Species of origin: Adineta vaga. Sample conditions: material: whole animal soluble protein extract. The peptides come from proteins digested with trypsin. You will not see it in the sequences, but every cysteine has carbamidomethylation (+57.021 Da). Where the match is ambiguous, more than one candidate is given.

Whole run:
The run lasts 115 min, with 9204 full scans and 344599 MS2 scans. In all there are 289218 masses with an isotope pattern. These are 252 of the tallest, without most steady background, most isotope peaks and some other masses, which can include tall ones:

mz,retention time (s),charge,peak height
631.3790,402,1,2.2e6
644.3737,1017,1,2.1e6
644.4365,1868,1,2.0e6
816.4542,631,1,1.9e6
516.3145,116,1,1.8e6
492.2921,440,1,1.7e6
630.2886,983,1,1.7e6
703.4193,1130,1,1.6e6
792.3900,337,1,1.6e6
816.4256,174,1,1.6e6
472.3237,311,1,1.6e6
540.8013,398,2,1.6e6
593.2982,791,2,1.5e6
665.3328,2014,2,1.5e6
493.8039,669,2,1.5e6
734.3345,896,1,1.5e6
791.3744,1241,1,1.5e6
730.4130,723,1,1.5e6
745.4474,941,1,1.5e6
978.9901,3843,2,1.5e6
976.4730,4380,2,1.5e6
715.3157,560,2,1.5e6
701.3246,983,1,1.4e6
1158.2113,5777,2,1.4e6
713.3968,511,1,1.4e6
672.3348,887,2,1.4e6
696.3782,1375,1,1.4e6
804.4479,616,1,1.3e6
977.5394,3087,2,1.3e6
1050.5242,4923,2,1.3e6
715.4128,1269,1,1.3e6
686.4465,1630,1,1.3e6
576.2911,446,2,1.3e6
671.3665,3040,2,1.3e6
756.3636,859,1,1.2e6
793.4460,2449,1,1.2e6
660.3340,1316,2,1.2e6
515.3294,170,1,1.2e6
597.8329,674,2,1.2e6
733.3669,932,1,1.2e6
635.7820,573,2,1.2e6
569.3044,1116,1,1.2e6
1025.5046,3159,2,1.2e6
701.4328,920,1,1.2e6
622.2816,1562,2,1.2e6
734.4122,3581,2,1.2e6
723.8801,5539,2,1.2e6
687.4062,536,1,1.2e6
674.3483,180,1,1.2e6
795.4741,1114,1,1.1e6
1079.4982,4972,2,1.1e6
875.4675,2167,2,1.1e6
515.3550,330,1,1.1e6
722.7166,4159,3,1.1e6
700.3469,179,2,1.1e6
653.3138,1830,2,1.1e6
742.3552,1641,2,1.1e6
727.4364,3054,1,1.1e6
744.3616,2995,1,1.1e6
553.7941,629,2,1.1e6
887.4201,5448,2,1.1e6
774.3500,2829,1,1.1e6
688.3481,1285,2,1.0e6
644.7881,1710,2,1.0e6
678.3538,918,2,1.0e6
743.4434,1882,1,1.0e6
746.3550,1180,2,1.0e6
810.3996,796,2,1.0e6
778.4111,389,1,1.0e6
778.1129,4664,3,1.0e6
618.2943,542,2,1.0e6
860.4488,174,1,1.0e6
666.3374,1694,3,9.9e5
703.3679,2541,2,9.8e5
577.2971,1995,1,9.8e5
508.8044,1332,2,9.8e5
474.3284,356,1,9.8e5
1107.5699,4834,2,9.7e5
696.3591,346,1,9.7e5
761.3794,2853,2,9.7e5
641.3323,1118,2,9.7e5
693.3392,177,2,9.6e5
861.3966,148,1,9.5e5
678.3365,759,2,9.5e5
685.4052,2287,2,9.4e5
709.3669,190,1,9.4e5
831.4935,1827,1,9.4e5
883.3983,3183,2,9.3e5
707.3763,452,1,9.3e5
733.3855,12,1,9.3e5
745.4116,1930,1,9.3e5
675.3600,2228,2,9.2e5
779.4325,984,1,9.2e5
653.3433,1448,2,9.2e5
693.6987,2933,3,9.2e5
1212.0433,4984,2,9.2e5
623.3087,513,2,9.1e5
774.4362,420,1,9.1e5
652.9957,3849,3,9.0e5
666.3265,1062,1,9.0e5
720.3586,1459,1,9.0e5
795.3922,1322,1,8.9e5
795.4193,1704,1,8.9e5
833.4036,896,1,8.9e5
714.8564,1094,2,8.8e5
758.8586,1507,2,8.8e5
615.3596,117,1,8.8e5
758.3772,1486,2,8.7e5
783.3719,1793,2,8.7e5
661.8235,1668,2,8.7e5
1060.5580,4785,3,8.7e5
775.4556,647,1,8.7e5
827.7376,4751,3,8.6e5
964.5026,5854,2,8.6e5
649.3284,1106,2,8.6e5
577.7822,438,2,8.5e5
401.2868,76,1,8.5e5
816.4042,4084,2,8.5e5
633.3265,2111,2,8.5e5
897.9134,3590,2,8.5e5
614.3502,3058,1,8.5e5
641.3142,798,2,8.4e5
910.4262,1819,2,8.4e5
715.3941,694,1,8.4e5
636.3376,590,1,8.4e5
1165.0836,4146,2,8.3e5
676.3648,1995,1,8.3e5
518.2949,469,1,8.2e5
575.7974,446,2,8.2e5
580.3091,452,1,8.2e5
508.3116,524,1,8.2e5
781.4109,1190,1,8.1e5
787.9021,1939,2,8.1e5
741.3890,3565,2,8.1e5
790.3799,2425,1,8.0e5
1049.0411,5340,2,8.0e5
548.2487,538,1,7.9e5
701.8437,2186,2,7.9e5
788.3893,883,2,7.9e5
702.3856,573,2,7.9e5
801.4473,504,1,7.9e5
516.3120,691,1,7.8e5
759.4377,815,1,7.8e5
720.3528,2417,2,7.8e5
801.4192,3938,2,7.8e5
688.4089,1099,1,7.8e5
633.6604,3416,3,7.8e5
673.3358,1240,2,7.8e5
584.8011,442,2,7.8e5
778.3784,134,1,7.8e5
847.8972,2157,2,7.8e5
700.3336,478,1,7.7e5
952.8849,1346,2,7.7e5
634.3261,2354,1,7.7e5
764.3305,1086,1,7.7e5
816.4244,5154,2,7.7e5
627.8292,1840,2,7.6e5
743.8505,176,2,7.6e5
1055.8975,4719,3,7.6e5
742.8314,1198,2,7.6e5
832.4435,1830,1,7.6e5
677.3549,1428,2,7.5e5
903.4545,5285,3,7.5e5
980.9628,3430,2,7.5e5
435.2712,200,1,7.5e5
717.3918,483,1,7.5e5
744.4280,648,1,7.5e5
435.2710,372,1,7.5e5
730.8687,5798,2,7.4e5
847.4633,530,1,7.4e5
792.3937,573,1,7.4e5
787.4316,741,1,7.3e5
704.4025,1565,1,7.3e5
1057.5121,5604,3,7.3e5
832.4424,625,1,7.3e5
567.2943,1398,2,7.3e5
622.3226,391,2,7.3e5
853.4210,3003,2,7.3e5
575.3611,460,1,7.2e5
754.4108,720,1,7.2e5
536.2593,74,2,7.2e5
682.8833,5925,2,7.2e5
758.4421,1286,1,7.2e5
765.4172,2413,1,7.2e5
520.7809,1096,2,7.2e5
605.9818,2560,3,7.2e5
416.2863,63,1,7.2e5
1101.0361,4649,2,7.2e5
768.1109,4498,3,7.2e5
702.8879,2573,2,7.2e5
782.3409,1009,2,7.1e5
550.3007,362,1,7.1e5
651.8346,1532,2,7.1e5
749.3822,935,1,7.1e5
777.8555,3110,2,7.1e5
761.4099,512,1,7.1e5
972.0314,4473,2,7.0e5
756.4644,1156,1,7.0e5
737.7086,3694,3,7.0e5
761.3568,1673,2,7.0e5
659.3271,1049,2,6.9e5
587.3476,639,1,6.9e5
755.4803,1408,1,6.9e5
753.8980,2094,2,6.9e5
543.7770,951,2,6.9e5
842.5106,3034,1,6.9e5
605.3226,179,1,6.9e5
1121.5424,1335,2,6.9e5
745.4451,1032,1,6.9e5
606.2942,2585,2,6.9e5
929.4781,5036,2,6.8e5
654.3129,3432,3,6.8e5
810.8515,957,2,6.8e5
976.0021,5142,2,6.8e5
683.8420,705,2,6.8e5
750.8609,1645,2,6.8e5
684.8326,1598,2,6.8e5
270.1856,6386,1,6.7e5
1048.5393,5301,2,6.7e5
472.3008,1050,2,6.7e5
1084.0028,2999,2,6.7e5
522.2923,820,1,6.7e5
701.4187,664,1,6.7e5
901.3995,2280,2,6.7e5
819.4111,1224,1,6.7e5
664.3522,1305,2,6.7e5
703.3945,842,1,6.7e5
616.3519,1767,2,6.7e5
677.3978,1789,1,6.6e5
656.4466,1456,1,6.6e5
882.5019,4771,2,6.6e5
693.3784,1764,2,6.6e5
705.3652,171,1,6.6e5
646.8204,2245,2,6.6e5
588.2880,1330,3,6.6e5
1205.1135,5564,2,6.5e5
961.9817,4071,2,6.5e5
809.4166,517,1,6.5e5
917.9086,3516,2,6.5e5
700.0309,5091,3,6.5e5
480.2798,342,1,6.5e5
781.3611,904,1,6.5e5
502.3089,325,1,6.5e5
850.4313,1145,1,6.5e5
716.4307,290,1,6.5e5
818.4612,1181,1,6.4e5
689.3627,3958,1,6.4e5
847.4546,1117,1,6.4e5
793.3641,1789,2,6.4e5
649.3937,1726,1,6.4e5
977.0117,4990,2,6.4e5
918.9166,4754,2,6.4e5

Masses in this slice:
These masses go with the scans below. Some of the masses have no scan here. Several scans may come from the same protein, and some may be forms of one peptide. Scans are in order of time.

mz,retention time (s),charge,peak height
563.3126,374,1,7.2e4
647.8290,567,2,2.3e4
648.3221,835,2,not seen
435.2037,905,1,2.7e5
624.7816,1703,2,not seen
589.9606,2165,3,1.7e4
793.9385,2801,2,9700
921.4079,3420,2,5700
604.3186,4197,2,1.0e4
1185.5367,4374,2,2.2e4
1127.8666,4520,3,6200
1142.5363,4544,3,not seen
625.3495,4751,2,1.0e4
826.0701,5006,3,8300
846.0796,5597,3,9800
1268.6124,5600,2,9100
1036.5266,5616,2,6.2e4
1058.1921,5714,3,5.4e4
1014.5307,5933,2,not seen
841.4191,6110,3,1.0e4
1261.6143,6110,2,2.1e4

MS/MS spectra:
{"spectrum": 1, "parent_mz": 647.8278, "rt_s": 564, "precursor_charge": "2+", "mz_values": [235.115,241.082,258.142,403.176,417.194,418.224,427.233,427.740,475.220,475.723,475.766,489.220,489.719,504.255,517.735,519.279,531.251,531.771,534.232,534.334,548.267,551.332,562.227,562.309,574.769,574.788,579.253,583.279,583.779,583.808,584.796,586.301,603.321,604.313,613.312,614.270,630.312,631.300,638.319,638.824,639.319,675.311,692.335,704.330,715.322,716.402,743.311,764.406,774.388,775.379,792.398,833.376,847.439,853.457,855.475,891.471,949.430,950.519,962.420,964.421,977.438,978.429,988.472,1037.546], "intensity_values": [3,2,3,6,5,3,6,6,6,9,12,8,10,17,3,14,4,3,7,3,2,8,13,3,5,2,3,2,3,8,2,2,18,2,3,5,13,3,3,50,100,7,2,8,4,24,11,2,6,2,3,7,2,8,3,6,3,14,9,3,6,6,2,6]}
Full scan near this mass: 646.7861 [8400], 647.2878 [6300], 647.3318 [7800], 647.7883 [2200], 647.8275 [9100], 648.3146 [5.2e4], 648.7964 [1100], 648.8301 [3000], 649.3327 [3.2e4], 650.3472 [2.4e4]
Interpretation: QESPHLVSNGAR
Chance of being right: 99%
Protein: Uncharacterized protein (EDS130_LOCUS17187, A0A814K4R1, Adineta ricciae)
Peak assignments:
241.082  b2-NH3
418.224  y8-H2O++
427.233  y8++
475.766  y9++
504.255  y5
519.279  y10++
562.227  b5-NH3
574.788  y11-H2O++
579.253  b5
583.808  y11++
586.301  y6-NH3
603.321  y6
638.824  prec-H2O++
639.319  prec-NH3++
675.311  b6-NH3
692.335  b6
716.402  y7
774.388  b7-NH3
853.457  y8
950.519  y9
1037.546  y10
Probably co-isolated: MRDPNEPHIGK [z=2] - b3 403.176, y5 551.332, b5 614.270, b6 743.311, y8 891.471

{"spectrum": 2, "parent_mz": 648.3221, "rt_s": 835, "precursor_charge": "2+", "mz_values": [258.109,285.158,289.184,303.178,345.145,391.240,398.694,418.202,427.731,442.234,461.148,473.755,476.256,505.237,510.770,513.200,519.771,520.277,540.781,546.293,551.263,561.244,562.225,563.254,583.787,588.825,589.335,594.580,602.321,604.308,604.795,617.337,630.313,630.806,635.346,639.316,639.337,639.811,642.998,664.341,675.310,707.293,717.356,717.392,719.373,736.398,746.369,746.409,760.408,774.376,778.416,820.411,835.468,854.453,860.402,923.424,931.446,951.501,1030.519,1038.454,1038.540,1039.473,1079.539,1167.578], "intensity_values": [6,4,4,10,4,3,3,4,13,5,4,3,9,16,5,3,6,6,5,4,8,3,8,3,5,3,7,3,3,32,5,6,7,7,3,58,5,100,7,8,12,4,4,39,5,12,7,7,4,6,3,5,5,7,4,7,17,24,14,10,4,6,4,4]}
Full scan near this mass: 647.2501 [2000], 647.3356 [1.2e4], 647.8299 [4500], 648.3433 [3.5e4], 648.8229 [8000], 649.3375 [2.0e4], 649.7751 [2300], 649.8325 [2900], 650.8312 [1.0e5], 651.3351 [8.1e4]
Against scan 1, the neutral mass is about 0.99 Da heavier. Moved by the same mass, divided by the ion's charge: scan 1's y5 to 505.237, y6 to 604.308, y7 to 717.392, y8 to 854.453, y8++ to 427.731.
Interpretation: QESPHLVSN[+0.9840]GAR
Chance of being right: 98%
Protein: Uncharacterized protein (EDS130_LOCUS17187, A0A814K4R1, Adineta ricciae)
Peak assignments:
258.109  b2
303.178  y3
345.145  b3
418.202  y4
427.731  y8++
476.256  y9++
505.237  y5
510.770  y10-H2O++
519.771  y10++
520.277  y10++ iso1
561.244  b5-H2O
562.225  b5-NH3
604.308  y6
639.316  prec-H2O++
639.811  prec-NH3++
675.310  b6-NH3
717.392  y7
774.376  b7-NH3
854.453  y8
951.501  y9
1038.540  y10
1167.578  y11

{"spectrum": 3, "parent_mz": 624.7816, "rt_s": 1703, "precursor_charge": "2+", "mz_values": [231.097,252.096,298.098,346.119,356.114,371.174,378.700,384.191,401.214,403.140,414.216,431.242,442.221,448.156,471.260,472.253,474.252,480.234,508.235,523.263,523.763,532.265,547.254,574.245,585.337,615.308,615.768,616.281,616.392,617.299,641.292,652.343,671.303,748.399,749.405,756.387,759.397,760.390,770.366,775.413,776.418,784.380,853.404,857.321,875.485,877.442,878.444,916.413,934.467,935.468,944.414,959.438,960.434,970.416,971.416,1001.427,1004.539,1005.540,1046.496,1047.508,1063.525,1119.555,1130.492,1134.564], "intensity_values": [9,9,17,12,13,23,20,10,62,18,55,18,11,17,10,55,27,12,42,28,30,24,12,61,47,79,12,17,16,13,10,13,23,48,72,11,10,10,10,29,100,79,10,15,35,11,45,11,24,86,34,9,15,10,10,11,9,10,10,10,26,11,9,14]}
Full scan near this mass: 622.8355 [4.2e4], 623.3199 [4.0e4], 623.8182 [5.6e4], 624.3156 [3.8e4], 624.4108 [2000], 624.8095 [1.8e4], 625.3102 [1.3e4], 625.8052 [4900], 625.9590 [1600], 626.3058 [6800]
Interpretation: YLHCPLCGQT
Chance of being right: 98%
Protein: Uncharacterized protein (EDS130_LOCUS17187, A0A814K4R1, Adineta ricciae)
Peak assignments:
231.097  y2-NH3
414.216  b3
448.156  y4-NH3
574.245  b4
615.768  prec-H2O++
671.303  b5
756.387  a6
784.380  b6
916.413  a7
944.414  b7
1001.427  b8

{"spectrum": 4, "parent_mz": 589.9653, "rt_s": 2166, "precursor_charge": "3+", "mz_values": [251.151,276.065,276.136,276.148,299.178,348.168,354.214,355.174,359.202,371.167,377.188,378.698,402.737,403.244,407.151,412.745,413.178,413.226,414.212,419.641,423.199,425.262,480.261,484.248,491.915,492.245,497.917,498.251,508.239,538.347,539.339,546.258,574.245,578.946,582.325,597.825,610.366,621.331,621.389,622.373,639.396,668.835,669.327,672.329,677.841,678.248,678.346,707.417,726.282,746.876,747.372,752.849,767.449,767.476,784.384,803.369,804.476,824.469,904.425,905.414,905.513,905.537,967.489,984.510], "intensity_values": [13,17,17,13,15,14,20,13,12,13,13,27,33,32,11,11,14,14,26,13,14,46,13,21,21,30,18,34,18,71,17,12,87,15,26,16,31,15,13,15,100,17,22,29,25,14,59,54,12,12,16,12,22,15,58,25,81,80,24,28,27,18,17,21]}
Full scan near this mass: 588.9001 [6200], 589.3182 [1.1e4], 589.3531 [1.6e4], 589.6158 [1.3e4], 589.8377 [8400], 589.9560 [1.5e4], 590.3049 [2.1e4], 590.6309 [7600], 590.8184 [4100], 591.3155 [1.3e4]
Compared with scan 3, this peptide measures about 519.33 Da heavier. The peaks in common include that scan's b3, b4 and b6.
Interpretation: YLHCPLCGQTLHIR
Chance of being right: 99%
Protein: Uncharacterized protein (EDS130_LOCUS17187, A0A814K4R1, Adineta ricciae)
Peak assignments:
251.151  internal LH
412.745  y7++
414.212  b3
425.262  y3
480.261  internal QTLH
484.248  y8-NH3++
497.917  y12+++
538.347  y4
574.245  b4
597.825  y10++
621.389  y5-H2O
622.373  y5-NH3
639.396  y5
668.835  y11-H2O++
669.327  y11-NH3++
677.841  y11++
767.449  y6
784.384  b6
824.469  y7
967.489  y8-NH3
984.510  y8

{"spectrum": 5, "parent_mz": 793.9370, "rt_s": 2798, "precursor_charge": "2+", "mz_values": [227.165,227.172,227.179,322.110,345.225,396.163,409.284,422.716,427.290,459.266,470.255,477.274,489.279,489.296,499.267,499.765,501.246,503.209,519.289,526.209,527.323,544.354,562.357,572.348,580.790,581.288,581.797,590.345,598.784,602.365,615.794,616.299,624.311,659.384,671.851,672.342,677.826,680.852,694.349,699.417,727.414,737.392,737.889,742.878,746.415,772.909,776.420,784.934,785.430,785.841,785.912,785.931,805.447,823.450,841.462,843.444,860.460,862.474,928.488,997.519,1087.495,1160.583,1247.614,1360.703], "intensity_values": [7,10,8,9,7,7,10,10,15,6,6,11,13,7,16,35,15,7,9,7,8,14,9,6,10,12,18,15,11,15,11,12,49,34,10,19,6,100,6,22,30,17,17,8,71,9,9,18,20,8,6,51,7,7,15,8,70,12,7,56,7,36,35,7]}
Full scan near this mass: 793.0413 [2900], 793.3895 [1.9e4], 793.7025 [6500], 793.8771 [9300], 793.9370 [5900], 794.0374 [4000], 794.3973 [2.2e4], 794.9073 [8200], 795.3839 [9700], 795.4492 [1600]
Interpretation: LLLSYHNSGLGSGLR
Chance of being right: 99%
Protein: a variant or close relative of Uncharacterized protein (EDS130_LOCUS17187, A0A814K4R1, Adineta ricciae)
Peak assignments:
227.172  b2
345.225  y3
396.163  internal HNSG
409.284  b4-H2O
427.290  b4
477.274  internal LLSY
489.279  y5
499.267  y10++
501.246  internal LSYH
572.348  b5-H2O
580.790  y11++
581.288  y11++ iso1
602.365  y6
615.794  y12-NH3++
616.299  y12-NH3++ iso1
624.311  y12++
659.384  y7
671.851  y13-H2O++
672.342  y13-NH3++
680.852  y13++
699.417  a6
727.414  b6
737.392  y14++
737.889  y14++ iso1
746.415  y8
784.934  prec-H2O++
785.430  prec-NH3++
823.450  b7-H2O
841.462  b7
860.460  y9
928.488  b8
997.519  y10
1160.583  y11
1247.614  y12
1360.703  y13

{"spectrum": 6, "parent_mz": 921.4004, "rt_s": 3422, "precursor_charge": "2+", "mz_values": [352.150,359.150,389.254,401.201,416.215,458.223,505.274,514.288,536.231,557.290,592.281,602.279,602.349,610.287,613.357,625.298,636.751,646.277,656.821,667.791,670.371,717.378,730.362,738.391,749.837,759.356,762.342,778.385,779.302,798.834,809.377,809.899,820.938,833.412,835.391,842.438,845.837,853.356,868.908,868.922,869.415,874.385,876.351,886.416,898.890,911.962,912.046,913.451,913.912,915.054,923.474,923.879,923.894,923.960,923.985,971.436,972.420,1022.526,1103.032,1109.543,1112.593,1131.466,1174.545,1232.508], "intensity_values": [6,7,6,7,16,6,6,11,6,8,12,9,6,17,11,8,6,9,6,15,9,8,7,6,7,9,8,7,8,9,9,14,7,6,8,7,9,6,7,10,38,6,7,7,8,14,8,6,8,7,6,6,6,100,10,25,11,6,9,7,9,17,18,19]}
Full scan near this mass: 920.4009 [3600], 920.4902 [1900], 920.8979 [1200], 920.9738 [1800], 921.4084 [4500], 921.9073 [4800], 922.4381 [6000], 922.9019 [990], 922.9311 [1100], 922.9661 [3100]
Interpretation: TFFDVTCPS[+27.9949]GHDFQR
Chance of being right: 40%
Protein: Uncharacterized protein (EDS130_LOCUS17187, A0A814K4R1, Adineta ricciae), if the peptide is right
Peak assignments:
592.281  b5-H2O
610.287  b5
759.356  y6
853.356  b7-H2O
874.385  y7
971.436  y8
1131.466  y9
1232.508  y10

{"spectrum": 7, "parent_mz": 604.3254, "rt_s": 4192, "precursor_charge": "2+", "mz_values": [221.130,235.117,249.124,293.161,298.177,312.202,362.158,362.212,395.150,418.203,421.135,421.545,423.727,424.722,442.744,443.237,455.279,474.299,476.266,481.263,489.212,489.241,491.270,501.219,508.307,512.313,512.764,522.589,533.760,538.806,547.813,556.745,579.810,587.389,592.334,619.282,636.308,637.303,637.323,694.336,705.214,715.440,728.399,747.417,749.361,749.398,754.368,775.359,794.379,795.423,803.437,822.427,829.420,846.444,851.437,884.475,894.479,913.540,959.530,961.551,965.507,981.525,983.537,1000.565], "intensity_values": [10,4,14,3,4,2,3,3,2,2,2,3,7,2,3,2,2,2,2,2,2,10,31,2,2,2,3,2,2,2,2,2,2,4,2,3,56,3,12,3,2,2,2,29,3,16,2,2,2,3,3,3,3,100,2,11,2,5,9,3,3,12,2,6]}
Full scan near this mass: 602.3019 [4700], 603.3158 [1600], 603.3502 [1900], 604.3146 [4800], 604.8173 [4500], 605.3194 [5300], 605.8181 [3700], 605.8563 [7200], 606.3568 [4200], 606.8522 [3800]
Interpretation: TFLPIFAQDR
Chance of being right: 99%
Protein: Uncharacterized protein (EDS130_LOCUS17187, A0A814K4R1, Adineta ricciae)
Peak assignments:
221.130  a2
249.124  b2
362.212  b3
418.203  y3
423.727  y7++
489.241  y4
619.282  y5-NH3
636.308  y5
749.398  y6
829.420  y7-NH3
846.444  y7
959.530  y8

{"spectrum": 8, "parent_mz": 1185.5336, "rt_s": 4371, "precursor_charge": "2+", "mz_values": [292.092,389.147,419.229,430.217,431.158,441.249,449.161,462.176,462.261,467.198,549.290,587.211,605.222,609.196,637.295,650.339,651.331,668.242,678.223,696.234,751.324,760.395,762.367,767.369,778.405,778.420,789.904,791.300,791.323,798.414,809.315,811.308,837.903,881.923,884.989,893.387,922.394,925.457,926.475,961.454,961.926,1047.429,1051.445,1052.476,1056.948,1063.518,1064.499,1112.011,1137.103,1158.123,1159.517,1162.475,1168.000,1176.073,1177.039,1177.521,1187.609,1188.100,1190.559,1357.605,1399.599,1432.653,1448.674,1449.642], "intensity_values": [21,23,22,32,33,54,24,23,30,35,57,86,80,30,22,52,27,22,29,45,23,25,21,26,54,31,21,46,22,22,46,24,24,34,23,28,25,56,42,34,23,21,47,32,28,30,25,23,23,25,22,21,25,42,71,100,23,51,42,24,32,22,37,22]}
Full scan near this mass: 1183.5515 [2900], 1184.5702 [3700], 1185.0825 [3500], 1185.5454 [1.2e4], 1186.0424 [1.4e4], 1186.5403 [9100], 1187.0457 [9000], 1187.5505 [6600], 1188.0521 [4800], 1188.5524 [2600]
Interpretation: [+42.0106]-SGFDCSLLEEQHFQTSDSLK
Chance of being right: 99%
Protein: Uncharacterized protein (EDS130_LOCUS17187, A0A814K4R1, Adineta ricciae)
Peak assignments:
431.158  b4-H2O
449.161  b4
462.261  y4
549.290  y5
609.196  b5
650.339  y6
678.223  b6-H2O
696.234  b6
760.395  y7-H2O
778.405  y7
791.300  b7-H2O
809.315  b7
922.394  b8
925.457  y8
961.454  y16++
1047.429  b18-NH3++
1051.445  b9
1112.011  y19-H2O++
1162.475  b10-H2O
1177.039  prec-NH3++
1190.559  y10
1448.674  y12

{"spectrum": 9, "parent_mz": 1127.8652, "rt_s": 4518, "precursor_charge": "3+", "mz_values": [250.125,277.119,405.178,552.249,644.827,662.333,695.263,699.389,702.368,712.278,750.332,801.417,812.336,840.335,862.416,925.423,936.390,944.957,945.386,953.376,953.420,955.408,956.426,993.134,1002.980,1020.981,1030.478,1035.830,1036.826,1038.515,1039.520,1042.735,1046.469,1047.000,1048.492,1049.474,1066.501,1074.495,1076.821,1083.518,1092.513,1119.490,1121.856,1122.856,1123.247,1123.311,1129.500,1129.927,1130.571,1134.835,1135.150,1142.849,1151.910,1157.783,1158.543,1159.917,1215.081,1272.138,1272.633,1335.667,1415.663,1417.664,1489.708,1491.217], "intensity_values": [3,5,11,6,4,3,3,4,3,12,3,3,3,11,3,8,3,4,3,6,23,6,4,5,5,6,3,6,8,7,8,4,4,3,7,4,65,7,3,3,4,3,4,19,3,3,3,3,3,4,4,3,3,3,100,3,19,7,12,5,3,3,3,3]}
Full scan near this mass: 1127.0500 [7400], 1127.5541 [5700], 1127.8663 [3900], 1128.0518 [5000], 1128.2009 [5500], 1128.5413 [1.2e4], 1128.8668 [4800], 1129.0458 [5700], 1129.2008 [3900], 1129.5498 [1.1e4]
Interpretation: FEQFCQLLPAGSDCQAAGITPTHCTVLTMK
Chance of being right: 90%
Protein: Uncharacterized protein (EDS130_LOCUS17187, A0A814K4R1, Adineta ricciae)
Peak assignments:
277.119  b2
405.178  b3
552.249  b4
644.827  y11++
712.278  b5
812.336  a6
840.335  b6
925.423  a7
936.390  b7-NH3
944.957  y17++
953.420  b7
993.134  y27+++
1035.830  y28+++
1038.515  a8
1039.520  a8 iso1
1048.492  b8-H2O
1049.474  b8-NH3
1066.501  b8
1074.495  y20++
1121.856  prec-H2O+++
1158.543  y22++
1215.081  y23++
1335.667  y25++
1415.663  y26++

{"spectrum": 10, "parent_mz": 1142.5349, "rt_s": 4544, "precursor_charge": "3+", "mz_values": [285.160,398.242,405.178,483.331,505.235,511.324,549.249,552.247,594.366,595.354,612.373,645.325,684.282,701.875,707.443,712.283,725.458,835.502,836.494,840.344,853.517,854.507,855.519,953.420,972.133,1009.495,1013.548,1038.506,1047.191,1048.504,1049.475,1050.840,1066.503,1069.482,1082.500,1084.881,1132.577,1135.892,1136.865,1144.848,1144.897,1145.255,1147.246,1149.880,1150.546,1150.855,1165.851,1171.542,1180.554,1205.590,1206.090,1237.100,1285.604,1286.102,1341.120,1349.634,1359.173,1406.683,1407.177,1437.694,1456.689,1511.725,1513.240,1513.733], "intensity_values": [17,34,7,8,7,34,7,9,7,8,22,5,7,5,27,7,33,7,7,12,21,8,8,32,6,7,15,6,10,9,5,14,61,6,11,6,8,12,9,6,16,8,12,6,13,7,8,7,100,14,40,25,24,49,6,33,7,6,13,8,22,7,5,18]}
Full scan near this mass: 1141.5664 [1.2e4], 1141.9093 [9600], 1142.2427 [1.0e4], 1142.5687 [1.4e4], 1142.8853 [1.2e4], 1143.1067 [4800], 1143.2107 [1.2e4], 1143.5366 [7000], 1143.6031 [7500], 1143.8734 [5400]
Interpretation: FEQFCQLLPTGSECQAAGITPTHCTVLTMK
Chance of being right: 60%
Protein: a variant or close relative of Uncharacterized protein (EDS130_LOCUS17187, A0A814K4R1, Adineta ricciae), if the peptide is right
Peak assignments:
405.178  b3
549.249  internal FCQL
552.247  b4
684.282  a5
712.283  b5
840.344  b6
953.420  b7
1009.495  y18++
1038.506  a8
1048.504  b8-H2O
1049.475  b8-NH3
1066.503  b8
1136.865  prec-NH3+++
1171.542  y22-H2O++
1180.554  y22++
1237.100  y23++
1437.694  y26++

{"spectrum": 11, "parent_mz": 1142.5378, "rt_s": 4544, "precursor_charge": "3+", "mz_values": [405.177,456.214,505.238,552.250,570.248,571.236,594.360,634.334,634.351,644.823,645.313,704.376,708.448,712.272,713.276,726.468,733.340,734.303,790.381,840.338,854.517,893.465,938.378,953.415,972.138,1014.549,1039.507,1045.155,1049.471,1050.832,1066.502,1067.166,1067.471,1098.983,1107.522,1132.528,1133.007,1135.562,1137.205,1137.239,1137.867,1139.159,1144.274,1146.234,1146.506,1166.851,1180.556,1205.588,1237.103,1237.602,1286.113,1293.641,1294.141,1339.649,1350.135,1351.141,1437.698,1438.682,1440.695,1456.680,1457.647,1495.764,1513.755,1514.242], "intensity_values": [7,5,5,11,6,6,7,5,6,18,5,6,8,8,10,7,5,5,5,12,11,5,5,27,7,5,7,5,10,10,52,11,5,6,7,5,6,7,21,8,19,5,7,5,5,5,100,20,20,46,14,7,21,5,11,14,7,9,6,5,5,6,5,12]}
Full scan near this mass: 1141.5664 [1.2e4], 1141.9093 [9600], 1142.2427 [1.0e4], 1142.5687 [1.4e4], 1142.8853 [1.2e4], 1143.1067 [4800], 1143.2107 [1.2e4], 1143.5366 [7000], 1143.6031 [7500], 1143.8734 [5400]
Interpretation: FEQFCQLLPTGSECQAAGITPTHCTVLTMK
Chance of being right: 60%
Protein: a variant or close relative of Uncharacterized protein (EDS130_LOCUS17187, A0A814K4R1, Adineta ricciae), if the peptide is right
Peak assignments:
405.177  b3
552.250  b4
644.823  y11++
712.272  b5
840.338  b6
953.415  b7
1049.471  b8-NH3
1066.502  b8
1180.556  y22++
1237.103  y23++
1237.602  y23++ iso1
1293.641  y24++
1437.698  y26++

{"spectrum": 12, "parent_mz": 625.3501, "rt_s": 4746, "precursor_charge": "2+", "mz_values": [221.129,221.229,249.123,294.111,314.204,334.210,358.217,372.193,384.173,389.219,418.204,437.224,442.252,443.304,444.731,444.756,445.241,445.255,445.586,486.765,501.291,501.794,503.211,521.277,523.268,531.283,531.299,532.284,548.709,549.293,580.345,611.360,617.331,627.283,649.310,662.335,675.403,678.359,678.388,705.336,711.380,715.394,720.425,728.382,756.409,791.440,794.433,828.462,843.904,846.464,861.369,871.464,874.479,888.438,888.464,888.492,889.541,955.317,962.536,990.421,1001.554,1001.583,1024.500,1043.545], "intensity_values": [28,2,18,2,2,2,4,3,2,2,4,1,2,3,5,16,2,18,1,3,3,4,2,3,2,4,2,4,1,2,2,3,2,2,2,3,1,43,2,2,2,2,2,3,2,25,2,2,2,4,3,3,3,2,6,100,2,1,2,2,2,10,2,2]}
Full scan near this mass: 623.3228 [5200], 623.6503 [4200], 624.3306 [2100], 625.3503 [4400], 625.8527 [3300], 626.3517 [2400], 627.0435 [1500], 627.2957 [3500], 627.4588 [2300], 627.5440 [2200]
Interpretation: TFLPIFIQDR
Chance of being right: 99%
Protein: a variant or close relative of Uncharacterized protein (EDS130_LOCUS17187, A0A814K4R1, Adineta ricciae)
Peak assignments:
221.129  a2
249.123  b2
334.210  a3
389.219  internal FIQ
418.204  y3
444.756  y7++
445.255  y7++ iso1
501.291  y8++
531.283  y4
678.359  y5
791.440  y6
871.464  y7-NH3
888.492  y7
1001.583  y8

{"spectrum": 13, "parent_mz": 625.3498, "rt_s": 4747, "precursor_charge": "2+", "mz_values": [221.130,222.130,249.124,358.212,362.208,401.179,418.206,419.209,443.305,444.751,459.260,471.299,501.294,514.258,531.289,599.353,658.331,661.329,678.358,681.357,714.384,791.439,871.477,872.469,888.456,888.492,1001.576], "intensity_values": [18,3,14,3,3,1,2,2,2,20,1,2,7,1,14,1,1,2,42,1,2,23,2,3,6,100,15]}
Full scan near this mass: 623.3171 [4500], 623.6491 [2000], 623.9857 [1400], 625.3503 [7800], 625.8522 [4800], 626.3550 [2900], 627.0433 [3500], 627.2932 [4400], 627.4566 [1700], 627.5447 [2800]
Same precursor as scan 12 and at about the same time. Recurring here: that scan's y3, y4, y5, y6, y7, y7++, y8 and y8++.
Interpretation: TFLPIFIQDR
Chance of being right: 99%
Protein: a variant or close relative of Uncharacterized protein (EDS130_LOCUS17187, A0A814K4R1, Adineta ricciae)
Peak assignments:
221.130  a2
249.124  b2
358.212  internal FLP
362.208  b3
401.179  y3-NH3
418.206  y3
444.751  y7++
459.260  b4
471.299  internal FLPI
501.294  y8++
514.258  y4-NH3
531.289  y4
599.353  internal PIFIQ
661.329  y5-NH3
678.358  y5
714.384  internal PIFIQD
791.439  y6
871.477  y7-NH3
888.492  y7
1001.576  y8

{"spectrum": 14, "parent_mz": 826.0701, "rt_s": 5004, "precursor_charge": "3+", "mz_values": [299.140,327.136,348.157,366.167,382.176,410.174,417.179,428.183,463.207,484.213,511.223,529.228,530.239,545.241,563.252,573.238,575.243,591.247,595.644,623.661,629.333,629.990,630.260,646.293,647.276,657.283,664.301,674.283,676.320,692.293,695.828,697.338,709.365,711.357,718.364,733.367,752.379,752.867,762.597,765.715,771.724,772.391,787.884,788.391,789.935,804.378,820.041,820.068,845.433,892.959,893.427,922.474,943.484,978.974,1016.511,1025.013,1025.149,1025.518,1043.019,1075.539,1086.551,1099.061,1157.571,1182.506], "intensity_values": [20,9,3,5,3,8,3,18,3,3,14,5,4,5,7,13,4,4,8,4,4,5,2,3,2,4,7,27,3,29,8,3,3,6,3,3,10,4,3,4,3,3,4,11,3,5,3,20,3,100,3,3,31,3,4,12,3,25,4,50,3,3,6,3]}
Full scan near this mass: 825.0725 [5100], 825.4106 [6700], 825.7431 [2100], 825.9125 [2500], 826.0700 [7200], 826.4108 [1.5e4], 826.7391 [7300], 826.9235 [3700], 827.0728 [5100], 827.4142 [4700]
Interpretation: YYTYTPLALFCPDSLRPDGAR
Chance of being right: 90%
Protein: a variant or close relative of Uncharacterized protein (EDS130_LOCUS17187, A0A814K4R1, Adineta ricciae)
Peak assignments:
299.140  a2
327.136  b2
348.157  internal TYT-H2O
366.167  internal TYT
410.174  b3-H2O
428.183  b3
529.228  internal YTYT
563.252  a4
573.238  b4-H2O
591.247  b4
664.301  a5
674.283  b5-H2O
692.293  b5
695.828  y12++
752.379  y13++
787.884  y14++
820.068  prec-H2O+++
892.959  y16++
943.484  y17++
1016.511  y18-NH3++
1025.013  y18++
1025.518  y18++ iso1
1075.539  y19++
1086.551  b9

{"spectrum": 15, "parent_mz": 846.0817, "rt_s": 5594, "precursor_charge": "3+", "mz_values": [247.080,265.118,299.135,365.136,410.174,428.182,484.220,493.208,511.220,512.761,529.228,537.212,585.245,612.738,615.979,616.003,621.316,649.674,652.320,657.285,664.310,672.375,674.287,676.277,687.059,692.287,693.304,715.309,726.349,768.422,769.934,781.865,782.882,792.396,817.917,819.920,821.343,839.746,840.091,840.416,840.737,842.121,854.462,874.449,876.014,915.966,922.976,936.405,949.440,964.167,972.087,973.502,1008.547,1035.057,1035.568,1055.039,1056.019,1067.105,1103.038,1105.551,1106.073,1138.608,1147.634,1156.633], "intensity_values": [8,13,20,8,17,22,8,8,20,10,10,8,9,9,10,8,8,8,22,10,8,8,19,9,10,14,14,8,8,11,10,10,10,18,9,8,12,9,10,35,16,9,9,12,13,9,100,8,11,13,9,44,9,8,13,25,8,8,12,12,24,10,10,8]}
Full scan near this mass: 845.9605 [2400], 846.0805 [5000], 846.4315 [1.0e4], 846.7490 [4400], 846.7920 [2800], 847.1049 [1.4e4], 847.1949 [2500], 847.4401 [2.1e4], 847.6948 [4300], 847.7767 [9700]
Interpretation: YYTYTPLALFCPDFLRPDGAR
Chance of being right: 90%
Protein: a variant or close relative of Uncharacterized protein (EDS130_LOCUS17187, A0A814K4R1, Adineta ricciae)
Peak assignments:
265.118  internal YT
299.135  a2
410.174  b3-H2O
428.182  b3
529.228  internal YTYT
652.320  y11++
674.287  b5-H2O
692.287  b5
817.917  y14++
840.091  prec-H2O+++
840.416  prec-NH3+++
874.449  y15++
922.976  y16++
973.502  y17++
1055.039  y18++
1105.551  y19++

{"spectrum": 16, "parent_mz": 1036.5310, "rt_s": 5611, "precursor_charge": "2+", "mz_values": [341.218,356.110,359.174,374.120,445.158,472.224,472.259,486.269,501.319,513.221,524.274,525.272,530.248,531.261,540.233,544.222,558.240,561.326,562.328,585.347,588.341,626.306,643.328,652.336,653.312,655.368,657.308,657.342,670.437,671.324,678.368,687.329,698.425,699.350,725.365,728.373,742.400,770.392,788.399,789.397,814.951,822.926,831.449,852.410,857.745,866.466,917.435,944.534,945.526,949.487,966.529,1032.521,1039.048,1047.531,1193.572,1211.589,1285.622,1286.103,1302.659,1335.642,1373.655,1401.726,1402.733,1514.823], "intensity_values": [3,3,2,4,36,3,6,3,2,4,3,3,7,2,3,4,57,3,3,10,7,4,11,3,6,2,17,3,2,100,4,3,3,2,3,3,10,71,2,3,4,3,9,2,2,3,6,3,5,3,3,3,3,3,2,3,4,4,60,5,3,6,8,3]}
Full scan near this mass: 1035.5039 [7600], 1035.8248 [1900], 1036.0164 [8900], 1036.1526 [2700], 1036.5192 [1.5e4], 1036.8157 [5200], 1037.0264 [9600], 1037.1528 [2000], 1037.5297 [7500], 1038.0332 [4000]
Interpretation: DEEALLVPTCLGWSNVLR
Chance of being right: 99%
Protein: Uncharacterized protein (EDS130_LOCUS17187, A0A814K4R1, Adineta ricciae)
Peak assignments:
356.110  b3-H2O
374.120  b3
445.158  b4
472.224  internal PTCL
501.319  y4
530.248  a5
540.233  b5-H2O
558.240  b5
588.341  y5
643.328  y11-NH3++
653.312  b6-H2O
671.324  b6
742.400  a7
770.392  b7
831.449  y7
944.534  y8
1285.622  y11-NH3
1302.659  y11
1401.726  y12
1402.733  y12 iso1
1514.823  y13

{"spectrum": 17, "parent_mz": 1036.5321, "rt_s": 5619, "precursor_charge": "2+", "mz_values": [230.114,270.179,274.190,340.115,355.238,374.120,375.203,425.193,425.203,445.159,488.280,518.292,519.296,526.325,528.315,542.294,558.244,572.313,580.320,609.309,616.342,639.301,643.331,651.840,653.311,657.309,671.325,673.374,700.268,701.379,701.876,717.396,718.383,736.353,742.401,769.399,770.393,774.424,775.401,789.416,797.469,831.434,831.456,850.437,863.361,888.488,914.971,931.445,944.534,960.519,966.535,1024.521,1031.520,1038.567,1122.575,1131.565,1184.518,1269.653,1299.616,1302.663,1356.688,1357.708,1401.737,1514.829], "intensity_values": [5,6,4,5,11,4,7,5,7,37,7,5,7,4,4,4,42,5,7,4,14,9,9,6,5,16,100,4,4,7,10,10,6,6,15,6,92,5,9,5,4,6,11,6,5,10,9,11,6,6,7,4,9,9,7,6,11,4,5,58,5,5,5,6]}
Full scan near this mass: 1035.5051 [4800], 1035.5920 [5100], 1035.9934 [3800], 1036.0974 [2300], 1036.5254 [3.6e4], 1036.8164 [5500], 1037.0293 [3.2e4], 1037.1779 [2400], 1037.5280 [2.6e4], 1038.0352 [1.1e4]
The same precursor as scan 16 and at about the same time. The peaks in common include scan 16's b5, b6, b7, y7, y8, y11, y12 and y13.
Interpretation: DEEALLVPTCLGWSNVLR
Chance of being right: 90%
Protein: Uncharacterized protein (EDS130_LOCUS17187, A0A814K4R1, Adineta ricciae)
Peak assignments:
374.120  b3
445.159  b4
558.244  b5
643.331  y11-NH3++
651.840  y11++
653.311  b6-H2O
671.325  b6
701.379  y12++
701.876  y12++ iso1
742.401  a7
770.393  b7
774.424  y6
831.456  y7
944.534  y8
1302.663  y11
1401.737  y12
1514.829  y13

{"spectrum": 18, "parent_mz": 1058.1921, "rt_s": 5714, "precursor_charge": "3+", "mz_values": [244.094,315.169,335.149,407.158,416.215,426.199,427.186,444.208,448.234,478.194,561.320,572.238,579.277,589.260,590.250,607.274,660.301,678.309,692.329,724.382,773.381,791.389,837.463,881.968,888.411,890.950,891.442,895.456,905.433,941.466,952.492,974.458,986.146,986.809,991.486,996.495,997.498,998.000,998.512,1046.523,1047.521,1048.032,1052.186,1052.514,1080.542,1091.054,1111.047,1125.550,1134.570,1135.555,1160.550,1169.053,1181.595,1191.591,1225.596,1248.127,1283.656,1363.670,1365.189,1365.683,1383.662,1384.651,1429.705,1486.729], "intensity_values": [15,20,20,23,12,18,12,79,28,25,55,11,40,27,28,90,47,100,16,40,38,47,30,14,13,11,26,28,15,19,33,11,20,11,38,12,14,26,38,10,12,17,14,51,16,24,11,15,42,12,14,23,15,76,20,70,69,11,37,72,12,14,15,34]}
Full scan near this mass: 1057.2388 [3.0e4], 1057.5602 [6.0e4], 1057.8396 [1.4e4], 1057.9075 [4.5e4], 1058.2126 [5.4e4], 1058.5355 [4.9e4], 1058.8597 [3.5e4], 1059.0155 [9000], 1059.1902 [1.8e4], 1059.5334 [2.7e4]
Interpretation: TVNEYALNSSVLTHFLSDTQDLYLICR
Chance of being right: 99%
Protein: Uncharacterized protein (EDS130_LOCUS17187, A0A814K4R1, Adineta ricciae)
Peak assignments:
244.094  internal NE
315.169  b3
335.149  y2
407.158  internal NEY
416.215  a4
426.199  b4-H2O
427.186  b4-NH3
444.208  b4
448.234  y3
478.194  internal NEYA
561.320  y4
579.277  a5
589.260  b5-H2O
590.250  b5-NH3
607.274  b5
660.301  b6-H2O
678.309  b6
692.329  y11++
724.382  y5
773.381  b7-H2O
791.389  b7
837.463  y6
888.411  b8-NH3
890.950  y14++
895.456  b16++
905.433  b8
941.466  y15++
952.492  y7
974.458  b9-H2O
991.486  y25+++
996.495  b18++
998.000  y16++
1047.521  y17++
1048.032  y17++ iso1
1052.186  prec-H2O+++
1052.514  prec-NH3+++
1080.542  y8
1091.054  y18++
1111.047  b20++
1125.550  y19-H2O++
1134.570  y19++
1160.550  b11-H2O
1181.595  y9
1191.591  y20++
1248.127  y21++
1283.656  y22++
1365.189  y23++
1365.683  y23++ iso1
1383.662  y11
1429.705  y24++
1486.729  y25++

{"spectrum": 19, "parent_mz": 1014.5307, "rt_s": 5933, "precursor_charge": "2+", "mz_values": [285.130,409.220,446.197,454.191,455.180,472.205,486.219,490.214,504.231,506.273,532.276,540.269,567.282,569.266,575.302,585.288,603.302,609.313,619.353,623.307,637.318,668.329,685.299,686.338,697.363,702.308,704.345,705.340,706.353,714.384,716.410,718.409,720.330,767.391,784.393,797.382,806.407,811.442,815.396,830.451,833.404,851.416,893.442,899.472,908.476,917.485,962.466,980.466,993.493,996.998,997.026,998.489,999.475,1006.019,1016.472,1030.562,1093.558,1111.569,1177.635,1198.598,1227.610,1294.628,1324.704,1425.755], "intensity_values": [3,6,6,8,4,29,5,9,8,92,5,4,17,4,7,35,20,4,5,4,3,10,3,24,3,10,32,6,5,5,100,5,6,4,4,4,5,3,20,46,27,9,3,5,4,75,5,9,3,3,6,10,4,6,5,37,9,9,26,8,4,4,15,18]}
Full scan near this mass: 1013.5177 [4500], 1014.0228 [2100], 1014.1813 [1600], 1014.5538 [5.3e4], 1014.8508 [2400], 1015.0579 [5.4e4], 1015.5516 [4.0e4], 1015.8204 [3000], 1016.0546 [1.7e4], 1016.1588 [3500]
Interpretation: DVSSTITFFLSNPLPSFR
Chance of being right: 99%
Protein: Uncharacterized protein (EDS130_LOCUS17187, A0A814K4R1, Adineta ricciae)
Peak assignments:
409.220  y3
472.205  b5-H2O
490.214  b5
506.273  y4
575.302  a6
585.288  b6-H2O
603.302  b6
619.353  y5
686.338  b7-H2O
704.345  b7
716.410  y6
811.442  y14-H2O++
830.451  y7
833.404  b8-H2O
851.416  b8
899.472  y8-H2O
917.485  y8
980.466  b9-H2O
998.489  b9
1006.019  prec-NH3++
1030.562  y9
1093.558  b10-H2O
1111.569  b10
1177.635  y10
1198.598  b11
1294.628  b12-H2O
1324.704  y11
1425.755  y12

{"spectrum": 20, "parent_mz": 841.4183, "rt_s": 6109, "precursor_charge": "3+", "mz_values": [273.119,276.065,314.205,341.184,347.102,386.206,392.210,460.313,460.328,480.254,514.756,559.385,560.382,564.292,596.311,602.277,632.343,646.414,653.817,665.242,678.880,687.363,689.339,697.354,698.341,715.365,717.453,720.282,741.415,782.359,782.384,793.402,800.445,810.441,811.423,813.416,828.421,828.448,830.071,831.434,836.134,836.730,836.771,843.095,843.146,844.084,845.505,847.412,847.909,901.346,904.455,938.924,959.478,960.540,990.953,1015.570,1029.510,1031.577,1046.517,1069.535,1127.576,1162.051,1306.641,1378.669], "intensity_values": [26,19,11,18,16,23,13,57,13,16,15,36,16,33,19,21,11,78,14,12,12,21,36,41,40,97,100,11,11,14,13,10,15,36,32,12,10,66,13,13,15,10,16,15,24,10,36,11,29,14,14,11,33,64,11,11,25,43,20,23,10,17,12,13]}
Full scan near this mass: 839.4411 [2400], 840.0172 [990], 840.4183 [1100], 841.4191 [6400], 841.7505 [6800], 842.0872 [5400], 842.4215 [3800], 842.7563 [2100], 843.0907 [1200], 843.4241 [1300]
Interpretation: SNALTDLIMSVADCADQASVSLLK
Chance of being right: 99%
Protein: Uncharacterized protein (EDS130_LOCUS17187, A0A814K4R1, Adineta ricciae)
Peak assignments:
273.119  b3
276.065  internal DC
314.205  internal SLL
347.102  internal ADC
386.206  b4
460.313  y4
559.385  y5
596.311  y11++
602.277  b6
646.414  y6
653.817  y12++
689.339  y13++
697.354  b7-H2O
698.341  b7-NH3
715.365  b7
717.453  y7
782.384  y15++
810.441  b8-H2O
811.423  b8-NH3
828.448  b8
845.505  y8
847.909  y16++
904.455  y17++
959.478  b9
960.540  y9
1029.510  b10-NH3
1031.577  y10
1046.517  b10
1127.576  b11-H2O
1306.641  y12

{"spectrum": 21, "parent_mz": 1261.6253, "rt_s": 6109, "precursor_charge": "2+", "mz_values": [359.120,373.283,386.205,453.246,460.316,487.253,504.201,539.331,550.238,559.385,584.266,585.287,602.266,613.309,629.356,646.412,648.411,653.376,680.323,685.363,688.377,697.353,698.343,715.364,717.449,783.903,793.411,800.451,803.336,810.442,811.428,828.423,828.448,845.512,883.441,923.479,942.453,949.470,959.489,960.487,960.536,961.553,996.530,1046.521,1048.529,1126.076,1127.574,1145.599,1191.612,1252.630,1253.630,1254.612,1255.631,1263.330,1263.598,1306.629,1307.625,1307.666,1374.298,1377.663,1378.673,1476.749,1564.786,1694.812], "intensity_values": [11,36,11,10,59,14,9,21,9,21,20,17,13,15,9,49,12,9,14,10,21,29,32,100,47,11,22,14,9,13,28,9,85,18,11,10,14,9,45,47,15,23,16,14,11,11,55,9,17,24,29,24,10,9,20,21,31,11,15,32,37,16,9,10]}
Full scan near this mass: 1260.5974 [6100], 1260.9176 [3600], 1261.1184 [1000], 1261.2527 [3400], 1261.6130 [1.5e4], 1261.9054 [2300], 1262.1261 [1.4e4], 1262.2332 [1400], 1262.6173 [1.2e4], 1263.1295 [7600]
Same neutral mass as scan 20, in a different charge state and at about the same time. Shared peaks include scan 20's b10, y4, y5, y6, y7, y8, y9 and y12.
Interpretation: SNALTDLIMSVADCADQASVSLLK
Chance of being right: 99%
Protein: Uncharacterized protein (EDS130_LOCUS17187, A0A814K4R1, Adineta ricciae)
Peak assignments:
373.283  y3
386.205  b4
460.316  y4
487.253  b5
559.385  y5
584.266  b6-H2O
646.412  y6
680.323  y13-H2O++
697.353  b7-H2O
698.343  b7-NH3
715.364  b7
717.449  y7
800.451  a8
810.442  b8-H2O
811.428  b8-NH3
828.448  b8
845.512  y8
942.453  b9-NH3
959.489  b9
960.487  b9 iso1
960.536  y9
1046.521  b10
1127.574  b11-H2O
1145.599  b11
1191.612  y11
1252.630  prec-H2O++
1306.629  y12
1307.625  y12 iso1
1377.663  y13
1378.673  y13 iso1
1476.749  y14
1694.812  y16

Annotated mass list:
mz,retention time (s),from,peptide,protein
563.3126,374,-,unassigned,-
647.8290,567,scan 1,QESPHLVSNGAR,Uncharacterized protein (A0A814K4R1)
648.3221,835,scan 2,QESPHLVSN[+0.9840]GAR,Uncharacterized protein (A0A814K4R1)
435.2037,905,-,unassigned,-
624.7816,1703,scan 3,YLHCPLCGQT,Uncharacterized protein (A0A814K4R1)
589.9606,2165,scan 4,YLHCPLCGQTLHIR,Uncharacterized protein (A0A814K4R1)
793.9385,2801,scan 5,LLLSYHNSGLGSGLR,a variant or close relative of Uncharacterized protein (A0A814K4R1)
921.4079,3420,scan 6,TFFDVTCPS[+27.9949]GHDFQR (only a guess),"Uncharacterized protein (A0A814K4R1), if the peptide is right"
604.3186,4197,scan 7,TFLPIFAQDR,Uncharacterized protein (A0A814K4R1)
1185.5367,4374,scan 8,[+42.0106]-SGFDCSLLEEQHFQTSDSLK,Uncharacterized protein (A0A814K4R1)
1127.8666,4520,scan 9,FEQFCQLLPAGSDCQAAGITPTHCTVLTMK,Uncharacterized protein (A0A814K4R1)
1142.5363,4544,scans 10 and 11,FEQFCQLLPTGSECQAAGITPTHCTVLTMK (uncertain),"a variant or close relative of Uncharacterized protein (A0A814K4R1), if the peptide is right"
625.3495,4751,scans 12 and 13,TFLPIFIQDR,a variant or close relative of Uncharacterized protein (A0A814K4R1)
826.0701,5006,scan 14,YYTYTPLALFCPDSLRPDGAR,a variant or close relative of Uncharacterized protein (A0A814K4R1)
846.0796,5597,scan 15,YYTYTPLALFCPDFLRPDGAR,a variant or close relative of Uncharacterized protein (A0A814K4R1)
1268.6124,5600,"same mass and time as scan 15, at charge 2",YYTYTPLALFCPDFLRPDGAR,a variant or close relative of Uncharacterized protein (A0A814K4R1)
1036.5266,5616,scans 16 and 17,DEEALLVPTCLGWSNVLR,Uncharacterized protein (A0A814K4R1)
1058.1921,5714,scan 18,TVNEYALNSSVLTHFLSDTQDLYLICR,Uncharacterized protein (A0A814K4R1)
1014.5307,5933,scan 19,DVSSTITFFLSNPLPSFR,Uncharacterized protein (A0A814K4R1)
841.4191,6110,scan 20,SNALTDLIMSVADCADQASVSLLK,Uncharacterized protein (A0A814K4R1)
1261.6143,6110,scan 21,SNALTDLIMSVADCADQASVSLLK,Uncharacterized protein (A0A814K4R1)

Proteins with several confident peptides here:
- Scans 1, 2, 3, 4, 5, 7, 8, 9, 12, 13, 14, 15, 16, 17, 18, 19, 20 and 21: 14 peptides of Uncharacterized protein (EDS130_LOCUS17187, A0A814K4R1, Adineta ricciae) or of its close relatives. Scans 6, 10 and 11 may belong here too.